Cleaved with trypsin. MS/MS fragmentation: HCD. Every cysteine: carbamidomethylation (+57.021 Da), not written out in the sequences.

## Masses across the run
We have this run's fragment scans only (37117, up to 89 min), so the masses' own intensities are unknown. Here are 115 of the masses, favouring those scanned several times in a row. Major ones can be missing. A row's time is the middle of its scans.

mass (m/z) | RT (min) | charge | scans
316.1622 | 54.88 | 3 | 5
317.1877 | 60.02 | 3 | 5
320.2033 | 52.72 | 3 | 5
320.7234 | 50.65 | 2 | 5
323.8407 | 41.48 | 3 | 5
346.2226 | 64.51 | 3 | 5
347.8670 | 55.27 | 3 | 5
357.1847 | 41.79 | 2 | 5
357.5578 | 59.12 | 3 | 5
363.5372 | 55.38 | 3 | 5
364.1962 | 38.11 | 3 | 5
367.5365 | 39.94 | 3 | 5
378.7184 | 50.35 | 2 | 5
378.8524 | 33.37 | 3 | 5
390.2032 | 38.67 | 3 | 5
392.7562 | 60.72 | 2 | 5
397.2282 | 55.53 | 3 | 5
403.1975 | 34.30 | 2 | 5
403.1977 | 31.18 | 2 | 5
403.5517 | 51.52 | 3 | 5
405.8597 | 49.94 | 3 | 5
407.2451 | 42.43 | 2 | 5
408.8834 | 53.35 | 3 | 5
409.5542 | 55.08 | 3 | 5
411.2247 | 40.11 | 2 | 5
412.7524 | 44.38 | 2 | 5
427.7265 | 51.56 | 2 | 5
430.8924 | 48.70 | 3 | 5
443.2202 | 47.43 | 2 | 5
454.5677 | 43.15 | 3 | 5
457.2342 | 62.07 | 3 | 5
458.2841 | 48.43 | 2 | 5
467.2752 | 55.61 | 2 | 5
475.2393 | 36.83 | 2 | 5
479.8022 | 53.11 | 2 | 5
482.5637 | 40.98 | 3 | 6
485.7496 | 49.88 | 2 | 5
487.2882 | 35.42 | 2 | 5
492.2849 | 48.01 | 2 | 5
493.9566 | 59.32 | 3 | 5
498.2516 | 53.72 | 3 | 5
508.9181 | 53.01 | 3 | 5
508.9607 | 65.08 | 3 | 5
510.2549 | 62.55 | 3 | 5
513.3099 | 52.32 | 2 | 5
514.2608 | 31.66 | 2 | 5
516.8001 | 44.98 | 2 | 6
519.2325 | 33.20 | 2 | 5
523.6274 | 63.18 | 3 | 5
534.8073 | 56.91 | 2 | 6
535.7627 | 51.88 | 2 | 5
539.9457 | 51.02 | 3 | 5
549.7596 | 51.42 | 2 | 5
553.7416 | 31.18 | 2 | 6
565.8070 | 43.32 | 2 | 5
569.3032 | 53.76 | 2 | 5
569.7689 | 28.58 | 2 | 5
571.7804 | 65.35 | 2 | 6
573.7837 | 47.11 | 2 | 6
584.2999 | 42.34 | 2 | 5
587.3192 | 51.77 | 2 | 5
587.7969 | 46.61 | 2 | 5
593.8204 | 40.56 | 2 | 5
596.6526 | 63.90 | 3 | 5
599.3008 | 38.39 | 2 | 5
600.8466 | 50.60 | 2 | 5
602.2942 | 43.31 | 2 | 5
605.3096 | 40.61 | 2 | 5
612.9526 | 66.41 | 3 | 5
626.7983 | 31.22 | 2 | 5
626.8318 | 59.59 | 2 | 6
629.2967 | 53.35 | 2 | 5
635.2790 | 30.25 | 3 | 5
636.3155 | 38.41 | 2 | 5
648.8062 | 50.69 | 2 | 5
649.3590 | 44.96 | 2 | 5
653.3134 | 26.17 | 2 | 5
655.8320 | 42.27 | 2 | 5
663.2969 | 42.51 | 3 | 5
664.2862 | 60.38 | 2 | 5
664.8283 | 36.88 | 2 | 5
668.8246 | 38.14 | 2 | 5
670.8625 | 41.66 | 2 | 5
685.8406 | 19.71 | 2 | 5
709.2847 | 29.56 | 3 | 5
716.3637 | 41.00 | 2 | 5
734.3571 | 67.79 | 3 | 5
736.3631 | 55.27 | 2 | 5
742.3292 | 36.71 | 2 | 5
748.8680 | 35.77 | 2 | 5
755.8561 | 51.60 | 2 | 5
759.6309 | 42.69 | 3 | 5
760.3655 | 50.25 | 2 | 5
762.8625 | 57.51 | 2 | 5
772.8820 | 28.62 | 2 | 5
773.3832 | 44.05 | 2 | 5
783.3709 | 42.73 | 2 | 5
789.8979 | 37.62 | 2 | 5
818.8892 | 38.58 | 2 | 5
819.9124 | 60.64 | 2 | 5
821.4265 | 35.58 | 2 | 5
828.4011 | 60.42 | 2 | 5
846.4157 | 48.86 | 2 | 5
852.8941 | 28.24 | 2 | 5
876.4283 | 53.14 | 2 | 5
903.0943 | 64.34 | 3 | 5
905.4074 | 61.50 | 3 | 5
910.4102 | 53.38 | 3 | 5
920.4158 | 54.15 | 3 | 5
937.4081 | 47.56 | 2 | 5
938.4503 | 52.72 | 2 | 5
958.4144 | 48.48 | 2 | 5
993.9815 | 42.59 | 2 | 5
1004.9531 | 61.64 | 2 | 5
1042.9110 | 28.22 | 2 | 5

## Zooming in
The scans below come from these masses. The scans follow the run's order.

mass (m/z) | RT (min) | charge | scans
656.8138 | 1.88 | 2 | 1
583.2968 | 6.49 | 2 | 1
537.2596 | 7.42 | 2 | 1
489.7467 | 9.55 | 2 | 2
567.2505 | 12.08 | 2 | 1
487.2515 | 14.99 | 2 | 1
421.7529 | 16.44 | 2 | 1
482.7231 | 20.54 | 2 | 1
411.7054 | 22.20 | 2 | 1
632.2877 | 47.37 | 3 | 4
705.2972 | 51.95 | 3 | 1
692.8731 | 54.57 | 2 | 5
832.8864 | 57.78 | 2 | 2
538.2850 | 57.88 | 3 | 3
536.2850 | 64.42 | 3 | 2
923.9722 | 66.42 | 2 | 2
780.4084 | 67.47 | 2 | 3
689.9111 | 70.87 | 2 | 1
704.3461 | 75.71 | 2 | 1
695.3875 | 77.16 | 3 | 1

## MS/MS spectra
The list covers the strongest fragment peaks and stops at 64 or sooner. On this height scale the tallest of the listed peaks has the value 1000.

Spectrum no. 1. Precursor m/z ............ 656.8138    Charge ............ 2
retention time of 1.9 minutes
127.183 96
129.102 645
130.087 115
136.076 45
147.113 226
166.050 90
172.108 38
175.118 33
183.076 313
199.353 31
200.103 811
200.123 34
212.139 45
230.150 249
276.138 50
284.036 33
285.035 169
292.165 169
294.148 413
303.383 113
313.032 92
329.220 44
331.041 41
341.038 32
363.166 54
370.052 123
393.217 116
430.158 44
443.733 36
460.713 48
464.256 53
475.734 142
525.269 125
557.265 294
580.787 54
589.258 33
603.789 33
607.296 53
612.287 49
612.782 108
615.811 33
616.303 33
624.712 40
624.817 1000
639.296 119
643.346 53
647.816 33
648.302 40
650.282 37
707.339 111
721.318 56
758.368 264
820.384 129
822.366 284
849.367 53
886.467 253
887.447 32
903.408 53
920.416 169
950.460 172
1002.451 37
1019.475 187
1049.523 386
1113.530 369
Ions assigned:
y1 +K	147.113
y2 +M[+15.9949]	294.148
y3 +V	393.217
y4 +A	464.256
y6 +NE	707.339
y7 +D	822.366
y8 +K	950.460
y8^2+	475.734
y9 +Y	1113.530
y9^2+	557.265
b2 +AQ	200.103
b3 +Y	363.166
b7	849.367
b8 +A	920.416
b8^2+	460.713
b9 +V	1019.475
y1-H2O	129.102
y1-NH3	130.087
y2-CH4SO	230.150
y2-H2O	276.138
y3-CH4SO	329.220
y7-CH4SO	758.368
y8-CH4SO	886.467
y8-CH4SO^2+	443.733
y9-CH4SO	1049.523
y9-CH4SO^2+	525.269
y10-H2O^2+	612.287
y10-NH3^2+	612.782
b2-NH3	183.076
b5-NH3	589.258
b9-NH3	1002.451
a2	172.108
precursor-CH4SO^2+	624.817
precursor-NH3^2+	648.302
int. YK	292.165
int. DNEA	430.158
Imm-Y	136.076
Candidate: AQYKDNEAVM[+15.9949]K, high, 99%

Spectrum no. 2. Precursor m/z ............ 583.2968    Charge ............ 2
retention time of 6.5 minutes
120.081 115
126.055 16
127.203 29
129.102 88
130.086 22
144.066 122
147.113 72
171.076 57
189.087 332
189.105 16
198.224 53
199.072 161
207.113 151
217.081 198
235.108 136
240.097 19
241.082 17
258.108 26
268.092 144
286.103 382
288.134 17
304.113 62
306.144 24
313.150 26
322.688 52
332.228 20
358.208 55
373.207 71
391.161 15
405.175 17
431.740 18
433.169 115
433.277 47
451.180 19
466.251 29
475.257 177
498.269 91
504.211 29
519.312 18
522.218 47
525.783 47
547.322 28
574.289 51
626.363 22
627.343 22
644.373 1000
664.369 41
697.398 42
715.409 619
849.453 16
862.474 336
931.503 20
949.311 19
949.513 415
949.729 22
Ions assigned:
y1 +K	147.113
y3 +GK	332.228
y4 +T	433.277
y5 +N	547.322
y6 +P	644.373
y6^2+	322.688
y7 +A	715.409
y7^2+	358.208
y8 +F	862.474
y8^2+	431.740
y9 +S	949.513
y9^2+	475.257
y10^2+ +T	525.783
b2 +DT	217.081
b3 +S	304.113
b4 +F	451.180
b5 +A	522.218
y1-H2O	129.102
y1-NH3	130.086
y6-H2O	626.363
y6-NH3	627.343
y7-H2O	697.398
y9-H2O	931.503
y9-H2O^2+	466.251
b2-H2O	199.072
b3-H2O	286.103
b4-H2O	433.169
b5-H2O	504.211
a2	189.087
precursor-H2O^2+	574.289
int. SF-CO	207.113
int. SF	235.108
int. SFA-H2O	288.134
int. SFA	306.144
int. PNT	313.150
int. PNTGK	498.269
Imm-F	120.081
Candidate: DTSFAPNTGKK, high, 99%

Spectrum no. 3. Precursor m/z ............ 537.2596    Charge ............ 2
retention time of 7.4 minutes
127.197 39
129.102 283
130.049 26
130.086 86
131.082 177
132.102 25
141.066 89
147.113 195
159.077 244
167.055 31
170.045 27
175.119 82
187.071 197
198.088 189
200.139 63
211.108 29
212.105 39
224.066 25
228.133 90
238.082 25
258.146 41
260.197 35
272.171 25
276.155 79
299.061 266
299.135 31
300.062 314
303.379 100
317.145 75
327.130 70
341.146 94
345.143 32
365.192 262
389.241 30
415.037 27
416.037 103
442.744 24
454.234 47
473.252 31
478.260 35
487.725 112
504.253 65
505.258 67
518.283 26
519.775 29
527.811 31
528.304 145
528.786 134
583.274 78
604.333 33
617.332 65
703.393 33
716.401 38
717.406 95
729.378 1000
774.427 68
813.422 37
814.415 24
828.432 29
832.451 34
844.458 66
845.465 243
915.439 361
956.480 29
Ions assigned:
y1 +K	147.113
y2 +E	276.155
y3 +L	389.241
y4 +E	518.283
y6 +PN	729.378
y6^2+	365.192
y8 +GE	915.439
b2 +GT	159.077
b4 +GE	345.143
y1-H2O	129.102
y1-NH3	130.086
y2-H2O	258.146
b2-H2O	141.066
b3-H2O	198.088
b4-H2O	327.130
a2	131.082
a4	317.145
int. GE	187.071
int. PN	212.105
int. EPN	341.146
int. PNELE	583.274
Candidate: GTGEPNELEK, high, 99%

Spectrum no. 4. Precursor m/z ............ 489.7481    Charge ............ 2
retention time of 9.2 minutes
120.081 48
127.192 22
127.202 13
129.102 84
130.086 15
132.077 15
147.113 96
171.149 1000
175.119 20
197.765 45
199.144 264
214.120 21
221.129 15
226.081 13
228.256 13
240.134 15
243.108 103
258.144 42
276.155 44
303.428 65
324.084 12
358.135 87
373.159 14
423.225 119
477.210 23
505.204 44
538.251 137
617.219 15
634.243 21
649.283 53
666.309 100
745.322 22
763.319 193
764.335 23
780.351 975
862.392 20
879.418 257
Ions assigned:
y1 +K	147.113
y2 +E	276.155
y3 +F	423.225
y4 +D	538.251
y5 +Q	666.309
y6 +N	780.351
y7 +V	879.418
b2 +VV	199.144
y1-H2O	129.102
y1-NH3	130.086
y2-H2O	258.144
y5-NH3	649.283
y6-NH3	763.319
y7-NH3	862.392
a2	171.149
int. VN	214.120
int. NQ	243.108
int. NQD	358.135
int. NQDF	505.204
Imm-F	120.081
Candidate: VVNQDFEK, high, 99%

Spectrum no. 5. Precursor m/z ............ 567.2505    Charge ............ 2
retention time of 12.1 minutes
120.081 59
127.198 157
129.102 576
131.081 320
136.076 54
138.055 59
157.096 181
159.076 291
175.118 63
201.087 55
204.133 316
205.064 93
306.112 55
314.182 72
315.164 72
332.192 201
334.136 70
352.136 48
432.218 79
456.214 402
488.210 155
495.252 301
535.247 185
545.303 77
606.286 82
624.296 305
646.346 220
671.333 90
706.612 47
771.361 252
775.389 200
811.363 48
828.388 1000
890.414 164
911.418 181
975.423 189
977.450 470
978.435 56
Ions assigned:
y2 +GK	204.133
y3 +Q	332.192
y4 +Y	495.252
y5 +E	624.296
y6 +F	771.361
y7 +G	828.388
y8 +M[+15.9949]	975.423
y8^2+	488.210
b2 +SA	159.076
b3 +M[+15.9949]	306.112
y1-H2O	129.102
y3-H2O	314.182
y3-NH3	315.164
y5-H2O	606.286
y7-NH3	811.363
y8-CH4SO	911.418
y8-CH4SO^2+	456.214
a2	131.081
precursor-CH4SO^2+	535.247
int. M[+15.9949]G	205.064
int. GFE	334.136
Imm-F	120.081
Imm-Y	136.076
Candidate: SAM[+15.9949]GFEYQGK, high, 99%
Further peaks fit a co-eluting peptide: GVSDETLQER, charge 2, m/z 567.28; its peaks: b2 157.096, y1 175.118, y3 432.218, y4 545.303, y5 646.346, y6 775.389, y7 890.414, y8 977.450

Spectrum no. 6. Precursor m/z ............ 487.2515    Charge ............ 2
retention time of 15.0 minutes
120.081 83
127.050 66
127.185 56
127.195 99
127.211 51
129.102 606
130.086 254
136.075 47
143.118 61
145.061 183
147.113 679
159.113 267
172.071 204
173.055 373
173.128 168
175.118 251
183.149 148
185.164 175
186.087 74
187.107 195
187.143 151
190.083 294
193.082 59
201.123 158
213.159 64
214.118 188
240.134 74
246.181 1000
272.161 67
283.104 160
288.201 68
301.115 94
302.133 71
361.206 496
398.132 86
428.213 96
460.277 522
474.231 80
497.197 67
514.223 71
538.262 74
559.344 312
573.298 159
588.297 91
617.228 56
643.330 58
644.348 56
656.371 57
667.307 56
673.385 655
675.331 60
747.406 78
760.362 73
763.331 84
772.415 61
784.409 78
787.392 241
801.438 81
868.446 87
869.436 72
Ions assigned:
y1 +K	147.113
y2 +V	246.181
y3 +D	361.206
y4 +V	460.277
y5 +V	559.344
y6 +N	673.385
y7 +Q	801.438
b2 +DG	173.055
b3 +Q	301.115
b5 +NV	514.223
y1-H2O	129.102
y1-NH3	130.086
y6-NH3	656.371
y7-NH3	784.409
b3-H2O	283.104
b4-NH3	398.132
b5-NH3	497.197
a2	145.061
int. GQ	186.087
int. NV	214.118
int. NVVD	428.213
Candidate: DGQNVVDVK, high, 99%

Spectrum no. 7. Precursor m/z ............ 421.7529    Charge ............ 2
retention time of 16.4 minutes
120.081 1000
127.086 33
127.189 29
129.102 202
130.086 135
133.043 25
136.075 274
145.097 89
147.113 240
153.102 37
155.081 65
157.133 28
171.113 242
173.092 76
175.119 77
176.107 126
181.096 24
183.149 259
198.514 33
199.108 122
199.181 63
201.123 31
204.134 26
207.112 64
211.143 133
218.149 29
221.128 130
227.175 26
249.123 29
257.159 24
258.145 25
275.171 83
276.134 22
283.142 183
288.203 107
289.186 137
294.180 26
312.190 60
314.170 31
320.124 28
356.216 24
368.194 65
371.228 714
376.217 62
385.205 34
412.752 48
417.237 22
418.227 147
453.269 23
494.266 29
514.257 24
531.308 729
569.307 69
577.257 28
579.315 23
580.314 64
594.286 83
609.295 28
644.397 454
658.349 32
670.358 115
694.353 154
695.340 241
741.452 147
Ions assigned:
y1 +K	147.113
y2 +A	218.149
y3 +A	289.186
y4 +E	418.227
y5 +L	531.308
y6 +I	644.397
y7 +P	741.452
y7^2+	371.228
b2 +TP	199.108
b3 +I	312.190
y1-H2O	129.102
y1-NH3	130.086
y2-NH3	201.123
y5-H2O^2+	257.159
b2-H2O	181.096
b3-H2O	294.180
a2	171.113
precursor-H2O^2+	412.752
int. PI-CO	183.149
int. IL-CO	199.181
int. PI	211.143
int. IL	227.175
int. LEA	314.170
int. ILE	356.216
int. LEAA	385.205
int. PILE	453.269
Candidate: TPILEAAK, high, 99%

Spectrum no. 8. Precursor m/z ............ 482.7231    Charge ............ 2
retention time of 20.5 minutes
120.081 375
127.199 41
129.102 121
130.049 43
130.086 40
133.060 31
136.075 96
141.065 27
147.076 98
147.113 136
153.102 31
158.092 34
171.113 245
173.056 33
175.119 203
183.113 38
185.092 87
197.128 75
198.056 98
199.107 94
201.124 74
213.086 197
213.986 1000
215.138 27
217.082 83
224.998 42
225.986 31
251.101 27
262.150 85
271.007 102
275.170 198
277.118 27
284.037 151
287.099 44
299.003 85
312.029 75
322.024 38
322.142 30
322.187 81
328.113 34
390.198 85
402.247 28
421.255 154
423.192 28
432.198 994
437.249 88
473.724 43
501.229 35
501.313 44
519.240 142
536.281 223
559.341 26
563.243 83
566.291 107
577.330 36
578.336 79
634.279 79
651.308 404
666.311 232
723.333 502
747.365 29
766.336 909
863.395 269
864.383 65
Ions assigned:
y1 +R	175.119
y2 +F	322.187
y3 +V	421.255
y4 +D	536.281
y5 +D	651.308
y6 +D	766.336
y7 +P	863.395
y7^2+	432.198
b2 +TP	199.107
y1-NH3	158.092
y5-NH3	634.279
y7-H2O^2+	423.192
a2	171.113
int. PD-CO	185.092
int. PD	213.086
int. PDD	328.113
Imm-F	120.081
Candidate: TPDDDVFR, high, 99%

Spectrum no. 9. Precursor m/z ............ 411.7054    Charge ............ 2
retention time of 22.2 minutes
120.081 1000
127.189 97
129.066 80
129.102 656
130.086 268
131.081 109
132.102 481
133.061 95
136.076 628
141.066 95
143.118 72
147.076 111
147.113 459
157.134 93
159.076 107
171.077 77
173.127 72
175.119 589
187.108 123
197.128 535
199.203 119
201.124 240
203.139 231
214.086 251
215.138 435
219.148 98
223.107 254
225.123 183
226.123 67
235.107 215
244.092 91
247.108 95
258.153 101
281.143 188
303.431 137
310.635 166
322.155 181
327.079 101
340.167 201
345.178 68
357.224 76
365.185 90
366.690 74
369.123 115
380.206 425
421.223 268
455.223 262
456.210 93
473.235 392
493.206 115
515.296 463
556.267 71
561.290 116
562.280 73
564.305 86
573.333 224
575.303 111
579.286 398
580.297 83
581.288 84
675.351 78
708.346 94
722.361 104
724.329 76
Ions assigned: no assignments
Candidate: unknown

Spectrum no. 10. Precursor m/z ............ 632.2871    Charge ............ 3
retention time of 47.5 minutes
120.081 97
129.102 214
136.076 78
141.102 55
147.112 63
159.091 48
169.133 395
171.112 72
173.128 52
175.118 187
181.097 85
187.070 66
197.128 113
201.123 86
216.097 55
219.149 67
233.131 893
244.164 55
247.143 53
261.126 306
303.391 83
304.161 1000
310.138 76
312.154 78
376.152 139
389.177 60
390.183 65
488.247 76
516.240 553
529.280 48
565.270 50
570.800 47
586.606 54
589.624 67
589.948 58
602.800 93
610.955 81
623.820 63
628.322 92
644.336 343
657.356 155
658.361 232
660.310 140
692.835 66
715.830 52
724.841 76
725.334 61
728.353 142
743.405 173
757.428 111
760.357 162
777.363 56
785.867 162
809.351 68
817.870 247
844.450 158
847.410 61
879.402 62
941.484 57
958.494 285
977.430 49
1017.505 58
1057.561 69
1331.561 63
Ions assigned:
y1 +R	175.118
y2 +E	304.161
y4 +PD	516.240
y5 +K	644.336
y6 +V	743.405
y7 +T	844.450
y8 +N	958.494
y9 +V	1057.561
y9^2+	529.280
y10^2+ +M[+15.9949]	602.800
y11^2+ +D	660.310
y12^2+ +E	724.841
y13^2+ +A	760.357
y14^2+ +D	817.870
b2 +M[+15.9949]L	261.126
b3 +D	376.152
y10-CH4SO^2+	570.800
y12-CH4SO^2+	692.835
y12-H2O^2+	715.830
y13-CH4SO^2+	728.353
y14-CH4SO^2+	785.867
y14-NH3^2+	809.351
b2-CH4SO	197.128
b3-CH4SO	312.154
a2	233.131
precursor-CH4SO^3+	610.955
int. TV-CO	173.128
int. DA	187.070
int. TV	201.123
int. NT	216.097
Candidate: M[+15.9949]LDAEDM[+15.9949]VNTVKPDER, high, 99%

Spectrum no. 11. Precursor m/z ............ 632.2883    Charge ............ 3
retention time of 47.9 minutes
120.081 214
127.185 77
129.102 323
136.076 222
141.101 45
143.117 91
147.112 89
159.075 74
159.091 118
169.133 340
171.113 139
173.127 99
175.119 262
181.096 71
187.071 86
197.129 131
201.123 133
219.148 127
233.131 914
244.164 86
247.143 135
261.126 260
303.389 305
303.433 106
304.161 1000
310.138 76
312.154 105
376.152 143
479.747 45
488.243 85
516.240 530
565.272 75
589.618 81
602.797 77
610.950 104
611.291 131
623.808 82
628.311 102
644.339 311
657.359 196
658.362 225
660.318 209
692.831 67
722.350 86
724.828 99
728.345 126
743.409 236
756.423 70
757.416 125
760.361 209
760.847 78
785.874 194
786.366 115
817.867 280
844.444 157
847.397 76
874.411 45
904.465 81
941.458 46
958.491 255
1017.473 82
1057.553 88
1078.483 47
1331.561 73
Same precursor as scan 10 and at about the same time. The peaks in common include scan 10's y7, y8, y9, y10^2+, y11^2+, y12^2+, y13^2+ and y14^2+.
Ions assigned:
y1 +R	175.119
y2 +E	304.161
y4 +PD	516.240
y5 +K	644.339
y6 +V	743.409
y7 +T	844.444
y8 +N	958.491
y8^2+	479.747
y9 +V	1057.553
y10^2+ +M[+15.9949]	602.797
y11^2+ +D	660.318
y12^2+ +E	724.828
y13^2+ +A	760.361
y14^2+ +D	817.867
y15^2+ +L	874.411
b2 +M[+15.9949]L	261.126
b3 +D	376.152
y8-NH3	941.458
y11-CH4SO^2+	628.311
y14-CH4SO^2+	785.874
b2-CH4SO	197.129
b3-CH4SO	312.154
a2	233.131
precursor-CH4SO^3+	610.950
int. DA-CO	159.075
int. TV-CO	173.127
int. DA	187.071
int. TV	201.123
precursor-CH4SO^3+ 13C	611.291
Candidate: M[+15.9949]LDAEDM[+15.9949]VNTVKPDER, high, 99%

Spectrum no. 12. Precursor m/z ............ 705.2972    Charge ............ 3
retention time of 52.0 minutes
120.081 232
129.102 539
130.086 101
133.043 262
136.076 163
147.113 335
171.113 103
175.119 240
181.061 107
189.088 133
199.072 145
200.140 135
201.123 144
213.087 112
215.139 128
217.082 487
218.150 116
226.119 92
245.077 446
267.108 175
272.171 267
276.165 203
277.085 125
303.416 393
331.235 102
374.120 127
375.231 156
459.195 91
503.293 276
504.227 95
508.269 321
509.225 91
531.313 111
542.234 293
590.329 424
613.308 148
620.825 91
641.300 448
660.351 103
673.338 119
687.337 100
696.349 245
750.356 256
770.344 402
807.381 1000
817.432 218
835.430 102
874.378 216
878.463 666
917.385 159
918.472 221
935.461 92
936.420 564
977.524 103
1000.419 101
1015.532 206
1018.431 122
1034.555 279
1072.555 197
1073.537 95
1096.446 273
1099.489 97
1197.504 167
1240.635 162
Ions assigned:
y1 +R	175.119
y2 +T	276.165
y3 +V	375.231
y5 +GA	503.293
y6 +S	590.329
y7 +C	750.356
y8 +G	807.381
y9 +E	936.420
y10 +C	1096.446
y11 +T	1197.504
b2 +HE	267.108
b4 +FQ	542.234
b5 +V	641.300
b6 +E	770.344
b7 +M[+15.9949]	917.385
b7^2+	459.195
b8 +T	1018.431
b8-H2O	1000.419
a5	613.308
Imm-F	120.081
Imm-C(cam)	133.043
Candidate: HEFQVEM[+15.9949]TCEGCSGAVTR, high, 99%

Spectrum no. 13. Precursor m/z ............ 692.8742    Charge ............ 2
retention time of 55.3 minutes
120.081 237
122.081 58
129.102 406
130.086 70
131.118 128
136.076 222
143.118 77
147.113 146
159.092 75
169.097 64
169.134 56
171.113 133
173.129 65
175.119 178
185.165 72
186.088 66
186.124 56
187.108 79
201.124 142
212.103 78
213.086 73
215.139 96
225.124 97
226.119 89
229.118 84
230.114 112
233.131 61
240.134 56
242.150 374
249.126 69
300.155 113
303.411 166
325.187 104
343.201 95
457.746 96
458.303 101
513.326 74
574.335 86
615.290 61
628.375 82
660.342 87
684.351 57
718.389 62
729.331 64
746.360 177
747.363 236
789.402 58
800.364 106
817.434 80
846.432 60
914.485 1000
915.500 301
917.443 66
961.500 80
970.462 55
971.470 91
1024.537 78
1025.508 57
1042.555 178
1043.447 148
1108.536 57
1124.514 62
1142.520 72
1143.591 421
Ions assigned:
y1 +R	175.119
y5	574.335
y7 +GW	817.434
y8 +P	914.485
y8^2+	457.746
y9 +Q	1042.555
y10 +T	1143.591
b2 +IQ	242.150
b3 +T	343.201
y9-H2O	1024.537
y9-NH3	1025.508
b2-NH3	225.124
b3-H2O	325.187
precursor-NH3^2+	684.351
Imm-W	159.092
Candidate: IQTQPGWANTLR, high, 99%

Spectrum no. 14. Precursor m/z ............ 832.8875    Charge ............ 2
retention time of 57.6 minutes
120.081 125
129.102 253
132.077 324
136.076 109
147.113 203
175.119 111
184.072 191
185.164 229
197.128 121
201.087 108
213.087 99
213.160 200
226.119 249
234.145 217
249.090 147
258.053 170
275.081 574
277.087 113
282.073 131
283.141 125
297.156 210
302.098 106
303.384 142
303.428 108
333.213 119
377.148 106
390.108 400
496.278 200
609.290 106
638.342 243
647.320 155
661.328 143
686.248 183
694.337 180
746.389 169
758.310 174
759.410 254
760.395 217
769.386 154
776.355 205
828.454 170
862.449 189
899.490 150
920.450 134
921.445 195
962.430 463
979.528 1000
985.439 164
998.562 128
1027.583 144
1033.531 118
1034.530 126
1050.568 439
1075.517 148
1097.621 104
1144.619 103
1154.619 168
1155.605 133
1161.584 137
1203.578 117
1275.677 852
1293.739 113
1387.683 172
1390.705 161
Ions assigned:
y1 +K	147.113
y2 +S	234.145
y3 +V	333.213
y4 +Y	496.278
y6 +CL	769.386
y8 +PL	979.528
y9 +A	1050.568
y11 +PQ	1275.677
y11^2+	638.342
y12 +D	1390.705
b2 +NC	275.081
b3 +D	390.108
y1-H2O	129.102
y9-NH3	1033.531
b2-NH3	258.053
int. DP	213.087
int. PQ	226.119
int. PQA	297.156
int. PLCLY	647.320
int. PLCLYV	746.389
Imm-Y	136.076
y9-NH3 13C	1034.530
Candidate: NCDPQAPLCLYVSK, fairly high, 90%

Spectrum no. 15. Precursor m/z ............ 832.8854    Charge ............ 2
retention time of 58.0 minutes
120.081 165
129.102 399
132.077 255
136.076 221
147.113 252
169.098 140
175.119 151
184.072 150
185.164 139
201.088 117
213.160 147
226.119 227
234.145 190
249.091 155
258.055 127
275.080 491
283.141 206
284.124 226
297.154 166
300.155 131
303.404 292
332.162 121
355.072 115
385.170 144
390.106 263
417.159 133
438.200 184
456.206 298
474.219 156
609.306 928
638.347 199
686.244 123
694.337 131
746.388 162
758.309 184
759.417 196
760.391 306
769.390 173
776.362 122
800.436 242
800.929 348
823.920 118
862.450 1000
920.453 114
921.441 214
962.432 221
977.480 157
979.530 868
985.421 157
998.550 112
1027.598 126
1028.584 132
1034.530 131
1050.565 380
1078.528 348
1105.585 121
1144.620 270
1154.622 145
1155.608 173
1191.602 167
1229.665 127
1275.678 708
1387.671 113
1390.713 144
The same precursor as scan 14 and at about the same time. Shared peaks include scan 14's y1, y2, y6, y8, y9, y11, y11^2+ and y12.
Ions assigned:
y1 +K	147.113
y2 +S	234.145
y6	769.390
y8 +PL	979.530
y9 +A	1050.565
y11 +PQ	1275.678
y11^2+	638.347
y12 +D	1390.713
b2 +NC	275.080
b3 +D	390.106
y1-H2O	129.102
b2-NH3	258.055
int. PQA	297.154
int. PLCLYV	746.388
Imm-Y	136.076
Candidate: NCDPQAPLCLYVSK, fairly high, 90%

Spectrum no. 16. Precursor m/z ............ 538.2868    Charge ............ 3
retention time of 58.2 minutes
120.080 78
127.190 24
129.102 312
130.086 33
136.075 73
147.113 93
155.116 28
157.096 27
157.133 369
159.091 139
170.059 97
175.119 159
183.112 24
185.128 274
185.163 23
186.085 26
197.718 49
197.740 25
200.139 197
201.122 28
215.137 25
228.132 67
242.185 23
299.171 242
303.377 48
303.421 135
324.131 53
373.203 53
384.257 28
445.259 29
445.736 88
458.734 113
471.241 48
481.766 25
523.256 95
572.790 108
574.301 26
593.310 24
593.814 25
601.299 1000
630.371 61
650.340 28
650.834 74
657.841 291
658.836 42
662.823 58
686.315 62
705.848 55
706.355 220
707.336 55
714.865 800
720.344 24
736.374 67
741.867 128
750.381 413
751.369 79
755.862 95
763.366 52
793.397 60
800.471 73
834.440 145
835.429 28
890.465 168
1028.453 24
Ions assigned:
y1 +R	175.119
y3 +NR	445.259
y4 +E	574.301
y7^2+ +NVE	458.734
y8^2+ +E	523.256
y9^2+ +V	572.790
y10^2+ +G	601.299
y11^2+ +I	657.841
y12^2+ +N	714.865
y13^2+ +A	750.381
b2 +LA	185.128
b3 +N	299.171
y5-NH3	686.315
y12-NH3^2+	706.355
y13-NH3^2+	741.867
a2	157.133
int. GV-CO	129.102
int. GV	157.096
int. AN	186.085
int. NI-CO	200.139
int. NI	228.132
Candidate: LANIGVENVEENRR, high, 99%

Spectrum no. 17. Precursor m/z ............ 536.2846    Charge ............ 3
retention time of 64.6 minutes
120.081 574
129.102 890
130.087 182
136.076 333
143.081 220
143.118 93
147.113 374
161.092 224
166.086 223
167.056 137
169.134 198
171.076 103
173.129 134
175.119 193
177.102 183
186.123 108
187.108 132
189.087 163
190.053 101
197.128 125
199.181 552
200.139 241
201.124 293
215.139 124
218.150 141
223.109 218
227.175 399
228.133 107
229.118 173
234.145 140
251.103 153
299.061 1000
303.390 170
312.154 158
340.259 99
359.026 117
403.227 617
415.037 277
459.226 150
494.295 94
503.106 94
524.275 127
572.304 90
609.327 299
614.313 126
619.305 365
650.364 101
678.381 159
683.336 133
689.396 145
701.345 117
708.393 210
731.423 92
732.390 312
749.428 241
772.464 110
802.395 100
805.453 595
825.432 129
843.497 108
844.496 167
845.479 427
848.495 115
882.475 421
Ions assigned:
y1 +K	147.113
y2 +S	234.145
y4 +FI	494.295
y5 +D	609.327
y6 +V	708.393
y7 +P	805.453
y7^2+	403.227
b6	614.313
b7 +S	701.345
b8 +T	802.395
y1-H2O	129.102
y1-NH3	130.087
b7-H2O	683.336
a2	143.118
int. PVD	312.154
int. PVDF	459.226
int. PVDFI	572.304
Imm-F	120.081
Candidate: LGKGEESTPVDFISK, high, 99%

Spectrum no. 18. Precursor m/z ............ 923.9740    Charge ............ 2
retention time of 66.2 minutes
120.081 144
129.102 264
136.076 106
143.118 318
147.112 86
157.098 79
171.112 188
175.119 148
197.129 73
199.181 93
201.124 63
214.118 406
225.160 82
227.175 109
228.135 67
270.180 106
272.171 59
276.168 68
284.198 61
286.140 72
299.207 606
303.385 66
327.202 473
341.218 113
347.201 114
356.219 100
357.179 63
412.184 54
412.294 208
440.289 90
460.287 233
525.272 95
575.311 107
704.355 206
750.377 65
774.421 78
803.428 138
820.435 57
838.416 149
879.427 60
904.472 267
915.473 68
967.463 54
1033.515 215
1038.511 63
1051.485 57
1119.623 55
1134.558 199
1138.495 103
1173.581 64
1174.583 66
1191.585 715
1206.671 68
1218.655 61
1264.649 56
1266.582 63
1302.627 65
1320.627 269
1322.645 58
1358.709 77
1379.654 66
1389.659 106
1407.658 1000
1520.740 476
Ions assigned:
y1 +R	175.119
y2 +T	276.168
y3 +A	347.201
y4 +I	460.287
y5 +D	575.311
y6 +E	704.355
y7 +V	803.428
y8 +T	904.472
y9 +E	1033.515
y10 +T	1134.558
y11 +G	1191.585
y12 +E	1320.627
y13 +S	1407.658
y14 +I	1520.740
b2 +GV	157.098
b3 +G	214.118
b4 +I	327.202
b5 +I	440.289
y11-H2O	1173.581
y12-H2O	1302.627
y13-H2O	1389.659
a2	129.102
a4	299.207
a5	412.294
int. GI-CO	143.118
int. GI	171.112
int. II-CO	199.181
int. IS	201.124
int. II	227.175
int. VGI	270.180
int. GII	284.198
y11-H2O 13C	1174.583
Candidate: GVGIISEGTETVEDIATR, high, 99%

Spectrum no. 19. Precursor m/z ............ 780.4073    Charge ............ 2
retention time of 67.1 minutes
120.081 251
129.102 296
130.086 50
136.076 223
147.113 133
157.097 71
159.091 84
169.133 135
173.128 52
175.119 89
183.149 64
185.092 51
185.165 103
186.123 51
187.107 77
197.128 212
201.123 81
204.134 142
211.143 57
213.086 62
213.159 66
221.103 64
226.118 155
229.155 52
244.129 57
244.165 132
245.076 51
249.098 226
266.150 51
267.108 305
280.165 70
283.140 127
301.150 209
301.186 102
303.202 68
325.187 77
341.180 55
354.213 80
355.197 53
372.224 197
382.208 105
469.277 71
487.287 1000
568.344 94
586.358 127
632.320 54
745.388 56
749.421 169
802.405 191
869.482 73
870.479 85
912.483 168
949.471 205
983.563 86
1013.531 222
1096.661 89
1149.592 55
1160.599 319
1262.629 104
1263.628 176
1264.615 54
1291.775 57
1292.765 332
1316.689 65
Ions assigned:
y1 +K	147.113
y2 +G	204.134
y3 +V	303.202
y5 +PS	487.287
y6 +V	586.358
y7 +Y	749.421
y8 +Y	912.483
y9 +T	1013.531
y10 +F	1160.599
y12 +GV	1316.689
b3 +GSV	244.129
b4 +G	301.150
y1-H2O	129.102
y1-NH3	130.086
y2-H2O	186.123
y2-NH3	187.107
y4-H2O	372.224
y5-H2O	469.277
y6-H2O	568.344
b3-H2O	226.118
b4-H2O	283.140
b5-H2O	382.208
int. VG	157.097
int. VP-CO	169.133
int. PS	185.092
int. VP	197.128
int. PSVG	341.180
Imm-F	120.081
Imm-Y	136.076
Candidate: GSVGVFTYYVPSVGK, high, 99%

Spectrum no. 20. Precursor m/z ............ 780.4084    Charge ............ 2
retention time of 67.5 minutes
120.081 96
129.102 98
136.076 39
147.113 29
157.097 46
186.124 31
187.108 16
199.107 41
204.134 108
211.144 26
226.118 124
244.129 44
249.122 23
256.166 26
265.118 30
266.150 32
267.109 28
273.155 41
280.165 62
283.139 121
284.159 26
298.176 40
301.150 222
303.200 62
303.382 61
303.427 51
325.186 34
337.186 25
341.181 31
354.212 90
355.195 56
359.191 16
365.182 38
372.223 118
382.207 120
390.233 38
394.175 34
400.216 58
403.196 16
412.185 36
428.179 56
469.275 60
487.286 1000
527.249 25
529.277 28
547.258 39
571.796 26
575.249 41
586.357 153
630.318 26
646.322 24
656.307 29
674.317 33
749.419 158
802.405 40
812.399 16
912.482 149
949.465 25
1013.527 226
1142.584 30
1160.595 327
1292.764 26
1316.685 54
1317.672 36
The same precursor as scan 19 and at about the same time. Shared peaks include scan 19's y3, y5, y6, y7, y8, y9, y10 and y12.
Ions assigned:
y1 +K	147.113
y2 +G	204.134
y3 +V	303.200
y4 +S	390.233
y5 +P	487.286
y6 +V	586.357
y7 +Y	749.419
y8 +Y	912.482
y9 +T	1013.527
y10 +F	1160.595
y12 +GV	1316.685
b3 +GSV	244.129
b4 +G	301.150
b5 +V	400.216
y1-H2O	129.102
y2-H2O	186.124
y2-NH3	187.108
y4-H2O	372.223
y5-H2O	469.275
y10-H2O	1142.584
y10-H2O^2+	571.796
b3-H2O	226.118
b4-H2O	283.139
b5-H2O	382.207
b6-H2O	529.277
b7-H2O	630.318
a4	273.155
int. VG	157.097
int. FT	249.122
int. VGV	256.166
int. TY	265.118
int. VPS-H2O	266.150
int. VPS	284.159
int. PSVG	341.181
int. FTY-H2O	394.175
int. FTY	412.185
int. TYY	428.179
int. TYYV	527.249
int. FTYY	575.249
Imm-F	120.081
Imm-Y	136.076
Candidate: GSVGVFTYYVPSVGK, high, 99%

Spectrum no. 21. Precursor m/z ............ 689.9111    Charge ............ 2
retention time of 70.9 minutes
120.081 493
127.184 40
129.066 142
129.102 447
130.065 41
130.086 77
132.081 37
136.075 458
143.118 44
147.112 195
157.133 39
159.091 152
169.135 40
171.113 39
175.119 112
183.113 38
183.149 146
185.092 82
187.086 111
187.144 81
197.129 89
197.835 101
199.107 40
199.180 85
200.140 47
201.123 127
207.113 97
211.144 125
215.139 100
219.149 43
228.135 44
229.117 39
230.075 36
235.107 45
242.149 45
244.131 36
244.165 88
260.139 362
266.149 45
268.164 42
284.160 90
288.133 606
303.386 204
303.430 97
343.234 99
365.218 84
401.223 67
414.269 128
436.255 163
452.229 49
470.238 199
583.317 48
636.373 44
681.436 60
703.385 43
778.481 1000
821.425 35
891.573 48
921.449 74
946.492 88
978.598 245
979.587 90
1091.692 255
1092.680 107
Ions assigned:
y1 +K	147.112
y3 +PV	343.234
y4 +A	414.269
y7 +PAV	681.436
y8 +P	778.481
y9 +L	891.573
y10 +S	978.598
y11 +L	1091.692
b2 +TW	288.133
b3 +L	401.223
y1-H2O	129.102
y1-NH3	130.086
b4-H2O	470.238
b5-H2O	583.317
a2	260.139
int. AV-CO	143.118
int. PV-CO	169.135
int. AV	171.113
int. LS-H2O	183.113
int. LP-CO	183.149
int. PV	197.129
int. LS	201.123
int. LP	211.144
int. AVA	242.149
int. PPA	266.149
int. PAV	268.164
int. PPAV	365.218
int. PPAVA	436.255
Imm-W	159.091
Candidate: TWLSLPPAVAPVK, high, 99%

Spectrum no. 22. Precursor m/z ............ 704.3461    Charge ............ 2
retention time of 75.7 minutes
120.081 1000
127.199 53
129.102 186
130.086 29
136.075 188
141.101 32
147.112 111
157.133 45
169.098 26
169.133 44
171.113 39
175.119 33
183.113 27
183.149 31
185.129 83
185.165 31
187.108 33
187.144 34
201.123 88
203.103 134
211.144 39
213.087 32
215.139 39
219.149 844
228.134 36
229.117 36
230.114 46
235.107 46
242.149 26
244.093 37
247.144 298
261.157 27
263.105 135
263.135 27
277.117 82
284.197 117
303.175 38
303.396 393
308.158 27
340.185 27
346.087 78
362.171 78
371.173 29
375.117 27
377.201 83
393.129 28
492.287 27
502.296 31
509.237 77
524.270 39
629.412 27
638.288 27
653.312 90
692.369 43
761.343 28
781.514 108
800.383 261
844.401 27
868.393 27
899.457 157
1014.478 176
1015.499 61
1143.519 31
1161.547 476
Ions assigned:
y1 +K	147.112
y3 +TE	377.201
y4 +F	524.270
y5 +E	653.312
y6 +F	800.383
y7 +V	899.457
y8 +D	1014.478
y9 +F	1161.547
b2 +FV	247.144
b4 +FD	509.237
y1-H2O	129.102
y1-NH3	130.086
a2	219.149
int. FE	277.117
int. VFD	362.171
Imm-F	120.081
Candidate: FVFDVFEFTEK, high, 99%

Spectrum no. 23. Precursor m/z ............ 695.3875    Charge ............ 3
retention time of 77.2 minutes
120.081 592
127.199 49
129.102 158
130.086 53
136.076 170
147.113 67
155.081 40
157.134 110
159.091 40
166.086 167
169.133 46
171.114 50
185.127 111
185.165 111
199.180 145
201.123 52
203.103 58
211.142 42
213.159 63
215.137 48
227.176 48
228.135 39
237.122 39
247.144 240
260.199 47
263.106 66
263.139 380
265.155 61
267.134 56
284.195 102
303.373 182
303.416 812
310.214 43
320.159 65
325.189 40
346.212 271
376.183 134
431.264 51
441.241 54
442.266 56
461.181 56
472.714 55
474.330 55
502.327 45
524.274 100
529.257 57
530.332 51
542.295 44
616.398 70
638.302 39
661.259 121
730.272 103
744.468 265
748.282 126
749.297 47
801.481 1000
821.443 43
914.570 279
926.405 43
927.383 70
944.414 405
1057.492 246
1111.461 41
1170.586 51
Ions assigned:
y1 +K	147.113
y2 +L	260.199
y4 +TL	474.330
y6 +AA	616.398
y8 +GA	744.468
y9 +G	801.481
y10 +L	914.570
b4	461.181
b6 +AE	661.259
b7 +S	748.282
b9 +PV	944.414
b10 +L	1057.492
b11 +L	1170.586
y1-H2O	129.102
y1-NH3	130.086
b7-H2O	730.272
b9-H2O	926.405
b9-NH3	927.383
int. LGG	228.135
int. LLG	284.195
int. PVL	310.214
Candidate: NAQM[+15.9949]AESPVLLLGGAAATLLK, high, 99%

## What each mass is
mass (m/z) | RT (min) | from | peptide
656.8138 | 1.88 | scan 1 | AQYKDNEAVM[+15.9949]K
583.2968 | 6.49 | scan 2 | DTSFAPNTGKK
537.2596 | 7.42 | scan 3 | GTGEPNELEK
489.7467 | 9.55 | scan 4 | VVNQDFEK
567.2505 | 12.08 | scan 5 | SAM[+15.9949]GFEYQGK
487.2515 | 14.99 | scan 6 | DGQNVVDVK
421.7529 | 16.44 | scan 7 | TPILEAAK
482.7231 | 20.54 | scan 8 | TPDDDVFR
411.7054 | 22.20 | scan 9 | unknown
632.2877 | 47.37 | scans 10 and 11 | M[+15.9949]LDAEDM[+15.9949]VNTVKPDER
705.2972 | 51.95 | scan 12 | HEFQVEM[+15.9949]TCEGCSGAVTR
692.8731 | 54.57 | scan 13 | IQTQPGWANTLR
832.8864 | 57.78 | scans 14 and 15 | NCDPQAPLCLYVSK
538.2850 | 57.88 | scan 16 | LANIGVENVEENRR
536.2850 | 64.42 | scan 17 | LGKGEESTPVDFISK
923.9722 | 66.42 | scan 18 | GVGIISEGTETVEDIATR
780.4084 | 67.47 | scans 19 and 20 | GSVGVFTYYVPSVGK
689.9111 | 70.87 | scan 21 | TWLSLPPAVAPVK
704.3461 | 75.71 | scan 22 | FVFDVFEFTEK
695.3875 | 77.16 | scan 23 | NAQM[+15.9949]AESPVLLLGGAAATLLK